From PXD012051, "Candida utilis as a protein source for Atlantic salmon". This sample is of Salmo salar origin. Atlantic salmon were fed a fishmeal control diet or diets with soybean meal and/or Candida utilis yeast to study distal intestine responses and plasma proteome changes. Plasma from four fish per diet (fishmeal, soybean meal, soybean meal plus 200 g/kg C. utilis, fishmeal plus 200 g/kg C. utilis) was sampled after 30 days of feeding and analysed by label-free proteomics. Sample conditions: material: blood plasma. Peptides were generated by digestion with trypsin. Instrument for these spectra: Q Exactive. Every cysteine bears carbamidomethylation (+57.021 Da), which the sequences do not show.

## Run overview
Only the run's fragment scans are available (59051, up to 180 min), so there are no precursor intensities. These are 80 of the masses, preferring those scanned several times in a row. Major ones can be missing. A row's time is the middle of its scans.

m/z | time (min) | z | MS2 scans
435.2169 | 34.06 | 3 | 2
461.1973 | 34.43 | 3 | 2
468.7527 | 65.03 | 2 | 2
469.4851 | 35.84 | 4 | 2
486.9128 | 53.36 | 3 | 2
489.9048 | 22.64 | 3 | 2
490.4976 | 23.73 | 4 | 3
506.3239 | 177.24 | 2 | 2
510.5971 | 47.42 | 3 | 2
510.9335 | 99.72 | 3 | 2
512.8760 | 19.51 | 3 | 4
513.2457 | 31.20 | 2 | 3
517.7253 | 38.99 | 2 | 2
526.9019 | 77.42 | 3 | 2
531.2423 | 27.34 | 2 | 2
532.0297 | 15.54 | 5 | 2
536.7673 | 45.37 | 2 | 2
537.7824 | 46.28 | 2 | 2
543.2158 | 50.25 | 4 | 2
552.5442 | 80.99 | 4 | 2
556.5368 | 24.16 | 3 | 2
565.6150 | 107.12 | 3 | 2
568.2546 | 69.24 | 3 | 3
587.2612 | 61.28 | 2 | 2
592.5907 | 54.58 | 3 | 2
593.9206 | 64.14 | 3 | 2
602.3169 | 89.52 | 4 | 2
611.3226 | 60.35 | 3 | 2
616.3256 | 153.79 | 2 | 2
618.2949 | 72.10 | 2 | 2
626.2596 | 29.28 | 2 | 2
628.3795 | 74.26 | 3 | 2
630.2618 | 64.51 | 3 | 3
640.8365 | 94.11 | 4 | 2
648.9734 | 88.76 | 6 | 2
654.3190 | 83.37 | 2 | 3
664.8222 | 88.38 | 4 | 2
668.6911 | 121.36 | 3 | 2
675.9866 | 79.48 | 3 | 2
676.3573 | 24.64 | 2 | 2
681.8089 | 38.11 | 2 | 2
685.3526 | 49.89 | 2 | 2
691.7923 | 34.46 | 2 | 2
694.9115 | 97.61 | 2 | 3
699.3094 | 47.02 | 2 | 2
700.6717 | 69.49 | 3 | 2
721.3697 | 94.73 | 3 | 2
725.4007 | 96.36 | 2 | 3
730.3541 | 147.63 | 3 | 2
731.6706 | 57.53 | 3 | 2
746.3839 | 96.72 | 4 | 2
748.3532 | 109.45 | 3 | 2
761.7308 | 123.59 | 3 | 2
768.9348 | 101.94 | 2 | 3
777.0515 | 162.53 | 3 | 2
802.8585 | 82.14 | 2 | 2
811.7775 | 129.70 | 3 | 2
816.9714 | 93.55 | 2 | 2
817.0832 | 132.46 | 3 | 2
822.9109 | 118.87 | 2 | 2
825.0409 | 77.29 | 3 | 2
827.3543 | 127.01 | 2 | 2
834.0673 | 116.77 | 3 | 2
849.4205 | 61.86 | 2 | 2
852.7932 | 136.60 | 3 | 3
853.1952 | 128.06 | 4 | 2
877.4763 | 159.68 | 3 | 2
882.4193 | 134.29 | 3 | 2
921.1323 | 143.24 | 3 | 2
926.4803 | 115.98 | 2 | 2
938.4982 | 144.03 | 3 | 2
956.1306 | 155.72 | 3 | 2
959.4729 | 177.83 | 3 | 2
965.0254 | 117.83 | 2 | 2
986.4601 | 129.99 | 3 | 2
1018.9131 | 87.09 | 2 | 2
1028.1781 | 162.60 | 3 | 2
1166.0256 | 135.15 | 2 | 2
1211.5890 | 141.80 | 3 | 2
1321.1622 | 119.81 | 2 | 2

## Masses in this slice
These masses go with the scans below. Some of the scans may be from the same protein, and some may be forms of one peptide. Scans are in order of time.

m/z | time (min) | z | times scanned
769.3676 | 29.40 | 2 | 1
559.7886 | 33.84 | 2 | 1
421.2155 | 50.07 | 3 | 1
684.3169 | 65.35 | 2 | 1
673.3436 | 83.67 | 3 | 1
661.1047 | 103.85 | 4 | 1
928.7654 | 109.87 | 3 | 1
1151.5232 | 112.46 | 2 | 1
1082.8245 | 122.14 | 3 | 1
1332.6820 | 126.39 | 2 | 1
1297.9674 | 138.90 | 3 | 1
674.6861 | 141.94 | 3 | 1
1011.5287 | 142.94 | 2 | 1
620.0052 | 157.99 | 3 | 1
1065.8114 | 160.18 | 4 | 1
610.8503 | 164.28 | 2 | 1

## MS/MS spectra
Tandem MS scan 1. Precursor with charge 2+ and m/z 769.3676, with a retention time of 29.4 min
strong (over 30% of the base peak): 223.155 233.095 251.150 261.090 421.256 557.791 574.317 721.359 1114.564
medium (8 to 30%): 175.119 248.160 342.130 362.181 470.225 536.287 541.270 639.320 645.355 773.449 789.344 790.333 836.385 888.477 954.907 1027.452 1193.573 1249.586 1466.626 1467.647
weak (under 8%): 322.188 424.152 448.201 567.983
Suggested sequence: MEYPEDKAPTQTK
Confidence: very high, 99%
From: Apolipoprotein B-100 (apoba, A0A1S3SQ44)
Interpreted peaks:
261.090,b2
557.791,y10++
574.317,y5
1114.564,y10
233.095,a2
639.320,y11++
470.225,internal PEDK
248.160,y2
773.449,y7
645.355,y6
888.477,y8
342.130,internal PED
424.152,b3
Another precursor seems to contribute: HIEQSDQGCGGGGGKDNADVFR, charge 3, m/z 768.67; its peaks: y1 175.119, b2 251.150, y2 322.188, y3 421.256, y6 721.359, y7 836.385, y13 1249.586

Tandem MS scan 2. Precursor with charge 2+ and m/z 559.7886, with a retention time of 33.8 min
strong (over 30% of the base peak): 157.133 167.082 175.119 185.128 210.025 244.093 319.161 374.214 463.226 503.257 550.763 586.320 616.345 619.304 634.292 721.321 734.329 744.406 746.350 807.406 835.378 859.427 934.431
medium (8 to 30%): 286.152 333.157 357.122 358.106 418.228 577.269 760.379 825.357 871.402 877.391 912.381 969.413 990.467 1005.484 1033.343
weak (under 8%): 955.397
Suggested sequence: LAVTDSNVN(deam)GK
Confidence: high, 95%
From: Apolipoprotein B-100 (apoba, A0A1S3SQ44)
Interpreted peaks:
185.128,b2
835.378,y8
157.133,a2
619.304,y6
319.161,y3
734.329,y7
1005.484,y10
418.228,y4

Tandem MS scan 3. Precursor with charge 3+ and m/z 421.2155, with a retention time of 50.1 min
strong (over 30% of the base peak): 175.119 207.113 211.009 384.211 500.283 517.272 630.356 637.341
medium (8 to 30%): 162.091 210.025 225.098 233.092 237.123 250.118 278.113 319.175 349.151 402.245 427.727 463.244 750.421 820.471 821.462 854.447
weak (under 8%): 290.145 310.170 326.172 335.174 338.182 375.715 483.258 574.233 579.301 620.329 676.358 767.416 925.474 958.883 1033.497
Suggested sequence: YNYAIHPLDR
Confidence: very high, 99%
From: Apolipoprotein B-100 (apoba, A0A1S3SQ44)
Interpreted peaks:
500.283,y4
175.119,y1
637.341,y5
319.175,y5++
278.113,b2
821.462,y7
250.118,a2
349.151,internal NYA
750.421,y6
483.258,y4-NH3
290.145,y2
326.172,internal PLD
310.170,y5-H2O++
375.715,y6++
Another precursor seems to contribute: SFVASHLDNIR, charge 3, m/z 420.22; its peaks: y3 402.245, y4 517.272, y5 630.356, y6 767.416, y7 854.447

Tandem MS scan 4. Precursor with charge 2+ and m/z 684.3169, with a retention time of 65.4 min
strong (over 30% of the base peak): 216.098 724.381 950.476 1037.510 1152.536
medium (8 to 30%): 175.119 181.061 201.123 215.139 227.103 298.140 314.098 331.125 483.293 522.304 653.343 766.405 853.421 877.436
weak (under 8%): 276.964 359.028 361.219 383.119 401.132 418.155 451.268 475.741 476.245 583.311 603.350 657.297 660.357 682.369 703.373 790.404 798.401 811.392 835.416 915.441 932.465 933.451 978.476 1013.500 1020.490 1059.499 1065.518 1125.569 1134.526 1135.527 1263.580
Suggested sequence: SQDSPEAMAYLR
Confidence: very high, 99%
From: Apolipoprotein B-100 (apoba, A0A1S3SQ44)
Interpreted peaks:
950.476,y8
1152.536,y10
216.098,b2
1037.510,y9
724.381,y6
331.125,b3
653.343,y5
175.119,y1
522.304,y4
227.103,internal PE
853.421,y7
314.098,b3-NH3
298.140,internal PEA
451.268,y3
418.155,b4
1135.527,y10-H2O iso1
1134.526,y10-H2O
475.741,y8++
835.416,y7-H2O
933.451,y8-NH3
401.132,b4-NH3
932.465,y8-H2O
1020.490,y9-NH3

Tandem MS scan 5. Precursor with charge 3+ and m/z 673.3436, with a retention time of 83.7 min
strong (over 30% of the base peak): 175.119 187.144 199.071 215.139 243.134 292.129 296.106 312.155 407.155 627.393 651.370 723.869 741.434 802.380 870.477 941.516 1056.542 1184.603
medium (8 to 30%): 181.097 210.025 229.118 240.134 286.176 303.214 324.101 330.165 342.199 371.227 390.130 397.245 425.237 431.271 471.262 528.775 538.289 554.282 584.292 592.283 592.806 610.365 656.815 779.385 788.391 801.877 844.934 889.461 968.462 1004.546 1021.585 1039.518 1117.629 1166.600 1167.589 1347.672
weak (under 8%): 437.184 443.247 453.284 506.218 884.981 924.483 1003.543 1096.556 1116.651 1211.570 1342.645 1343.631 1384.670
Suggested sequence: ESLLEVYQDAENPVQKR
Confidence: very high, 99%
From: Apolipoprotein B-100 (apoba, A0A1S3SQ44)
Interpreted peaks:
1056.542,y9
627.393,y5
941.516,y8
741.434,y6
243.134,internal LE
870.477,y7
1184.603,y10
312.155,b3-H2O
215.139,internal LE-CO
199.071,b2-H2O
723.869,y12++
175.119,y1
292.129,internal YQ
407.155,internal YQD
788.391,y13++
584.292,y10-NH3++
431.271,y3
779.385,y13-H2O++
592.806,y10++
303.214,y2
1347.672,y11
425.237,b4-H2O
844.934,y14++
229.118,internal EV
330.165,b3
342.199,internal LEV
1039.518,y9-NH3
528.775,y9++
610.365,y5-NH3
471.262,y8++
554.282,b5-H2O
1166.600,y10-H2O
924.483,y8-NH3
443.247,b4
453.284,internal PVQK
Another precursor seems to contribute: CYLSITADKQTFSWSGR, charge 3, m/z 673.99; its peaks: b2 324.101, b3 437.184, y5 592.283, y8 968.462, y9 1096.556

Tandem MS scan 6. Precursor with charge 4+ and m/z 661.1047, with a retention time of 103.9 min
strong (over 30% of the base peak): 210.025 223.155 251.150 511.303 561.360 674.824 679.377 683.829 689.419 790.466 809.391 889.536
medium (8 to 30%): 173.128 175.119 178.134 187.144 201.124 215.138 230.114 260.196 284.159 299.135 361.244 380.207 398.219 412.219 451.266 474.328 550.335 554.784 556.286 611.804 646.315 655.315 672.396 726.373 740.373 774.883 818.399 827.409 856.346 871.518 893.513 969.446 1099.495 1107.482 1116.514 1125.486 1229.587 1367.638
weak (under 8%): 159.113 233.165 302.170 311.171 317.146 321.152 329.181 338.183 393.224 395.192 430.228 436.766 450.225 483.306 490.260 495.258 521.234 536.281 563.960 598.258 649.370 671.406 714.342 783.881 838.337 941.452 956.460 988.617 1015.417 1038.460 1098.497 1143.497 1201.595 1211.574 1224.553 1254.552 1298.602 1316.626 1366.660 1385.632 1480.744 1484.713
Suggested sequence: HIFLPFSHENSGISSVVTQSLTLK
Confidence: very high, 99%
From: Apolipoprotein B-100 (apoba, A0A1S3SQ44)
Interpreted peaks:
790.466,y7
683.829,b12++
251.150,b2
223.155,a2
889.536,y8
674.824,b12-H2O++
561.360,y5
511.303,b4
689.419,y6
740.373,b13++
361.244,y3
380.207,b3-H2O
818.399,b15-H2O++
398.219,b3
774.883,b14-H2O++
611.804,b10++
672.396,y6-NH3
230.114,internal TQ
201.124,internal IS
187.144,internal LT-CO
474.328,y4
173.128,internal IS-CO
260.196,y2
646.315,b11-H2O++
655.315,b11++
215.138,internal LT
871.518,y8-H2O
554.784,b9++
299.135,internal TQS-H2O
284.159,internal SLT-H2O
827.409,b15++
302.170,internal SLT
783.881,b14++
483.306,a4
671.406,y6-H2O
317.146,internal TQS
598.258,internal PFSHE
430.228,internal TQSL
311.171,internal VTQ-H2O
329.181,internal VTQ
1366.660,b12
490.260,b8++

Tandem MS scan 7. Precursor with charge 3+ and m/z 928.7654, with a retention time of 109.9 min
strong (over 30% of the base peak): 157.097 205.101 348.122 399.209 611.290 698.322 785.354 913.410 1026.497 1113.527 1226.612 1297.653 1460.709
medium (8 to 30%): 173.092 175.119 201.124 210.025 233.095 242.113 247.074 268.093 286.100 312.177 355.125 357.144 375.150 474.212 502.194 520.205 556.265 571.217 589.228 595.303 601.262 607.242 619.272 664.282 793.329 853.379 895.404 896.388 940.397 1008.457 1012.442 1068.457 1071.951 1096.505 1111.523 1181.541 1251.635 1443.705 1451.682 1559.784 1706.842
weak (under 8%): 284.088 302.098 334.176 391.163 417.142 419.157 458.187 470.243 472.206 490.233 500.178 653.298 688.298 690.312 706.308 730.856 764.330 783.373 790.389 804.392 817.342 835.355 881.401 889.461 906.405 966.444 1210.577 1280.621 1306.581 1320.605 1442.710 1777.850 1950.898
Suggested sequence: TMDSTAVEGDAFVYALSLQSSPDSHR
Confidence: very high, 99%
From: Apolipoprotein B-100 (apoba, A0A1S3SQ44)
Interpreted peaks:
1113.527,y10
1460.709,y13
785.354,y7
399.209,y3
205.101,a2
1297.653,y12
1226.612,y11
913.410,y8
611.290,y5
1026.497,y9
348.122,b3
698.322,y6
233.095,b2
1559.784,y14
175.119,y1
896.388,y8-NH3
589.228,b6-H2O
1706.842,y15
173.092,internal TA
1096.505,y10-NH3
895.404,y8-H2O
247.074,internal MD
201.124,internal LS
375.150,internal DSTA
607.242,b6
312.177,y2
391.163,internal GDAF
1210.577,y23-NH3++
706.308,b7
284.088,internal EGD-H2O
334.176,internal VYA
302.098,internal EGD
1280.621,y12-NH3
835.355,b8
1442.710,y13-H2O
730.856,y13++
417.142,b4-H2O
688.298,b7-H2O
817.342,b8-H2O

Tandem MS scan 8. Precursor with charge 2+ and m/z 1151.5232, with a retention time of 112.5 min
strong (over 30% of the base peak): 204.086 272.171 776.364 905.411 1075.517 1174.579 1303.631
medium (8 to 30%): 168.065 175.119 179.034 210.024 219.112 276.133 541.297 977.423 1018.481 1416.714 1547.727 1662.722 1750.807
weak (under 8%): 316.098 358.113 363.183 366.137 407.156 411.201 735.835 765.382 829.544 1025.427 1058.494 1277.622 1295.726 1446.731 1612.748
Suggested sequence: AFGYNSDMLEVGIEGNGFEPR
Confidence: very high, 99%
From: Apolipoprotein B-100 (apoba, A0A1S3SQ44)
Interpreted peaks:
1075.517,y10
1174.579,y11
272.171,y2
1303.631,y12
905.411,y8
776.364,y7
1416.714,y13
276.133,b3
175.119,y1
219.112,b2
1547.727,y14
1018.481,y9
1058.494,y10-NH3
765.382,y14-H2O++

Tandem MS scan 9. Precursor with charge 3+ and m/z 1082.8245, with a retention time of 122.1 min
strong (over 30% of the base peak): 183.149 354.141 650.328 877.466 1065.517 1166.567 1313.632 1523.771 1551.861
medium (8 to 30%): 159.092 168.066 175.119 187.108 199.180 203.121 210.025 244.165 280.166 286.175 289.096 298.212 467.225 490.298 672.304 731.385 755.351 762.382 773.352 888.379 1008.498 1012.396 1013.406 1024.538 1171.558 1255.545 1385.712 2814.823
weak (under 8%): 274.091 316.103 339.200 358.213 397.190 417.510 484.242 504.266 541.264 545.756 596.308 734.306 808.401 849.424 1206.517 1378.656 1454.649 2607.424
Suggested sequence: MVPSIGEGMTDSTECQPLFTGMNICTTLR
Confidence: high, 90%
From: Apolipoprotein B-100 (apoba, A0A1S3SQ44)
Interpreted peaks:
1166.567,y10
1065.517,y9
1523.771,y13
1313.632,y11
650.328,y5
203.121,a2
762.382,y13++
289.096,internal CQ
175.119,y1
490.298,y4
1008.498,y8
484.242,internal PSIGE
358.213,internal PLF
541.264,internal PSIGEG
397.190,b4-H2O
339.200,internal QPL

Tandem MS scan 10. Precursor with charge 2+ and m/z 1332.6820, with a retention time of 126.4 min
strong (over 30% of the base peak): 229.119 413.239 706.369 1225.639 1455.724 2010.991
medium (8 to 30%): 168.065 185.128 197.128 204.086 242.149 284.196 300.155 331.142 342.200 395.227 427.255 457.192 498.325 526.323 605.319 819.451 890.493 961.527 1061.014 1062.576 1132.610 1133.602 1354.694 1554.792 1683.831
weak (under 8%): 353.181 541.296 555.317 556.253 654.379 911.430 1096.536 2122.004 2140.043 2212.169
Suggested sequence: LAVEIQPTEEVTEYTAAITSETLR
Confidence: very high, 99%
From: Apolipoprotein B-100 (apoba, A0A1S3SQ44)
Interpreted peaks:
2010.991,y18
413.239,b4
1455.724,y13
706.369,y6
1225.639,y11
229.119,internal VE
1062.576,y10
890.493,y8
284.196,b3
185.128,b2
819.451,y7
1554.792,y14
300.155,internal AVE
1061.014,y19-H2O++
961.527,y9
1683.831,y15
526.323,b5
605.319,y5
498.325,a5
242.149,internal IQ
1354.694,y12
457.192,internal PTEE
395.227,b4-H2O
342.200,internal VEI
2122.004,y19-NH3
654.379,b6

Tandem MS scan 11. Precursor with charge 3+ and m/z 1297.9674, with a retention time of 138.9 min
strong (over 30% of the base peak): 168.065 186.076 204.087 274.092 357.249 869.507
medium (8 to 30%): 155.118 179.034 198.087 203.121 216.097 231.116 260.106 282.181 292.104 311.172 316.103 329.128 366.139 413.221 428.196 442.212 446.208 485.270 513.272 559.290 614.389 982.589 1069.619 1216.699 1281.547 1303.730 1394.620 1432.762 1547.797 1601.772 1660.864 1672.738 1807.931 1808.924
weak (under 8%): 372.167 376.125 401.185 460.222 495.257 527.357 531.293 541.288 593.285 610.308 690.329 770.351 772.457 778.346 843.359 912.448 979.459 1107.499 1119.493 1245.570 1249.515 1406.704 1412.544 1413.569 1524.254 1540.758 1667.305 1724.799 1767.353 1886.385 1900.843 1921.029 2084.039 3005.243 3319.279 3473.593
Suggested sequence: VMQSLMSSTDN(deam)ELYAHYIFLDESFSLPSASGLPLK
Confidence: high, 85%
Other contenders: anything else - very low, 15%
From: Apolipoprotein B-100 (apoba, A0A1S3SQ44)
Interpreted peaks:
869.507,y9
357.249,y3
203.121,a2
1808.924,y17 iso1
1069.619,y11
982.589,y10
1807.931,y17
1303.730,y13
216.097,internal ASG
614.389,y6
198.087,internal ASG-H2O
1601.772,y29++
231.116,b2
446.208,b4
559.290,b5
428.196,b4-H2O
1547.797,y15
1432.762,y14
1216.699,y12
1660.864,y16
460.222,internal MQSL
527.357,y5
372.167,internal YAH
1667.305,y30++
690.329,b6
531.293,a5
1767.353,y32++
772.457,y8
1921.029,y18
541.288,b5-H2O
1406.704,y25++
1107.499,b19-H2O++

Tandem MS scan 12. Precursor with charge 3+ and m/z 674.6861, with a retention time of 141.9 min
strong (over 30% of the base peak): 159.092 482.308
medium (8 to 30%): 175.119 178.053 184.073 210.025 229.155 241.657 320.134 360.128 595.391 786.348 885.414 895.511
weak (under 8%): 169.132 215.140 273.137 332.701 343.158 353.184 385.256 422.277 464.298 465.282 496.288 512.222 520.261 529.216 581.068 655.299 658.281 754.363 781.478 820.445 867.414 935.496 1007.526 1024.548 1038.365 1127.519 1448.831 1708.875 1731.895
Suggested sequence: MPDSVQQVLENWIPPLR
Confidence: very high, 99%
From: Apolipoprotein B-100 (apoba, A0A1S3SQ44)
Interpreted peaks:
482.308,y4
159.092,immonium W
595.391,y5
175.119,y1
786.348,b7
885.414,b8
241.657,y4++
895.511,y7
385.256,y3
465.282,y4-NH3
781.478,y6
658.281,b6
1127.519,b10
1007.526,y8-NH3
1024.548,y8
655.299,internal PDSVQQ
464.298,y4-H2O
867.414,b8-H2O
512.222,b5-H2O

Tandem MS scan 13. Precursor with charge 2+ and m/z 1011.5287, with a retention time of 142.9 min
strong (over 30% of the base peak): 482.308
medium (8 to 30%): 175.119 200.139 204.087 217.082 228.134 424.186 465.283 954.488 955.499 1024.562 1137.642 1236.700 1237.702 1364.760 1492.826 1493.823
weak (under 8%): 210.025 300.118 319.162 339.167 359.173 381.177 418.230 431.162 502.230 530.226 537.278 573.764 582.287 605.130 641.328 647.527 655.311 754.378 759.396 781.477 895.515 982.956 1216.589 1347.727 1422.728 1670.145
Same neutral mass as scan 12, in a different charge state. The peaks in common include that scan's y1, y4, y6, y7 and y8.
Suggested sequence: MPDSVQQVLENWIPPLR
Confidence: very high, 99%
From: Apolipoprotein B-100 (apoba, A0A1S3SQ44)
Interpreted peaks:
482.308,y4
228.134,internal VQ
200.139,internal VQ-CO
1024.562,y8
1137.642,y9
1493.823,y12 iso1
1237.702,y10 iso1
1364.760,y11
1236.700,y10
465.283,y4-NH3
1492.826,y12
175.119,y1
431.162,b4
502.230,a5
895.515,y7
781.477,y6
530.226,b5
300.118,internal PDS
1347.727,y11-NH3

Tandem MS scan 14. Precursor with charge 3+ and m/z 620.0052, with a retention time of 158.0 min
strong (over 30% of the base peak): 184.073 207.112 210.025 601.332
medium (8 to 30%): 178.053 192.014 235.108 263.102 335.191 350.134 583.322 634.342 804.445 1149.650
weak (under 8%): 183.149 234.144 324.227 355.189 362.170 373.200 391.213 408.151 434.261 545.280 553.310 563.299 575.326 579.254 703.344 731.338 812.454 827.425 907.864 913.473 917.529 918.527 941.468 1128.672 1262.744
Suggested sequence: none found

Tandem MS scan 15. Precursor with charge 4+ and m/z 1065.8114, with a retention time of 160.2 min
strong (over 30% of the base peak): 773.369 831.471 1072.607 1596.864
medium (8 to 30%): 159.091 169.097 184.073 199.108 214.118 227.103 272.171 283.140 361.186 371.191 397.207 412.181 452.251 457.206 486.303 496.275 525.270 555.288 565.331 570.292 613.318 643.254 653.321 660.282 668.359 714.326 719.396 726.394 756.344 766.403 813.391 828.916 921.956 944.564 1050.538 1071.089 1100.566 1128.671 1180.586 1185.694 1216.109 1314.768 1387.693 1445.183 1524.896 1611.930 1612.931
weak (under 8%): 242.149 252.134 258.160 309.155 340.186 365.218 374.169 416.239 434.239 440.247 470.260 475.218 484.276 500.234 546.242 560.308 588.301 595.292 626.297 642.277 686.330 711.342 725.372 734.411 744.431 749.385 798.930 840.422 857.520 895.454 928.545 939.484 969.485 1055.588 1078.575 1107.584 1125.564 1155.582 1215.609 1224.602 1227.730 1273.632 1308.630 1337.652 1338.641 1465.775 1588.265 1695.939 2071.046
Suggested sequence: SSEELNIPATLSIPAIDVPEIGWMVPANEIQIPTFTIPR picked at isotope +1
Confidence: high, 90%
From: Apolipoprotein B-100 (apoba, A0A1S3SQ44)
Interpreted peaks:
831.471,y7
1596.864,y14
1072.607,y9
773.369,b7
397.207,internal PAID
412.181,internal PANE
944.564,y8
159.091,immonium W
1185.694,y10
272.171,y2
756.344,b7-NH3
714.326,internal PEIGWM
496.275,internal PAIDV
283.140,internal PAN
660.282,b6
653.321,internal PANEIQ
371.191,internal EIQ
643.254,b6-NH3
486.303,y4
546.242,b5
470.260,internal ELNI
416.239,y7++
340.186,internal PEI
1224.602,b12-H2O
1155.582,b11
1055.588,y9-NH3
642.277,b6-H2O
484.276,internal EIQI
1695.939,y15
440.247,internal QIPT
734.411,y6
560.308,internal PTFTI
798.930,y14++

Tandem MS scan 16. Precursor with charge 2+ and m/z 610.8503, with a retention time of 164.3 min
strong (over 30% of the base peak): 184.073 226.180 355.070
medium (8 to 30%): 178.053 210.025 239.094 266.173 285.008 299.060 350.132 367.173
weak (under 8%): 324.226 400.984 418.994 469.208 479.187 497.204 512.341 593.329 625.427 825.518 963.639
Suggested sequence: SFDFVLPLLGL
Confidence: high, 90%
From: Apolipoprotein B-100 (apoba, A0A1S3SQ44)
Interpreted peaks:
350.132,b3
512.341,y5
469.208,a4
479.187,b4-H2O
497.204,b4
625.427,y6

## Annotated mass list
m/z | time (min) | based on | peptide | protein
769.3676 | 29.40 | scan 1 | MEYPEDKAPTQTK | apoba
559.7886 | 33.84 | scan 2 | LAVTDSNVN(deam)GK | apoba
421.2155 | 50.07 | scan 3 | YNYAIHPLDR | apoba
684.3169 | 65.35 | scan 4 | SQDSPEAMAYLR | apoba
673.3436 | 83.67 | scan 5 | ESLLEVYQDAENPVQKR | apoba
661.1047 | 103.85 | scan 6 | HIFLPFSHENSGISSVVTQSLTLK | apoba
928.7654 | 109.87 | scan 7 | TMDSTAVEGDAFVYALSLQSSPDSHR | apoba
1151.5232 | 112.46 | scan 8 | AFGYNSDMLEVGIEGNGFEPR | apoba
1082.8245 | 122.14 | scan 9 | MVPSIGEGMTDSTECQPLFTGMNICTTLR | apoba
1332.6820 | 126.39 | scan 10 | LAVEIQPTEEVTEYTAAITSETLR | apoba
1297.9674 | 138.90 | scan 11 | VMQSLMSSTDN(deam)ELYAHYIFLDESFSLPSASGLPLK | apoba
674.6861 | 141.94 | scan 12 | MPDSVQQVLENWIPPLR | apoba
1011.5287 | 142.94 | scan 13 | MPDSVQQVLENWIPPLR | apoba
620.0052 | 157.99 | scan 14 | unknown | -
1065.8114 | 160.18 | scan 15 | SSEELNIPATLSIPAIDVPEIGWMVPANEIQIPTFTIPR picked at isotope +1 | apoba
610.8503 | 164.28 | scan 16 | SFDFVLPLLGL | apoba

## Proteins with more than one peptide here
- Scans 1, 2, 3, 4, 5, 6, 7, 8, 9, 10, 11, 12, 13, 15 and 16: 14 peptides of Apolipoprotein B-100 (apoba, A0A1S3SQ44). These scans cover residues 253-276, 298-310, 388-413, 529-545, 656-676, 702-718, 747-758, 794-828, 931-959, 980-1003, 1059-1069, 1267-1316 and 1464-1473 of its 4369 residues.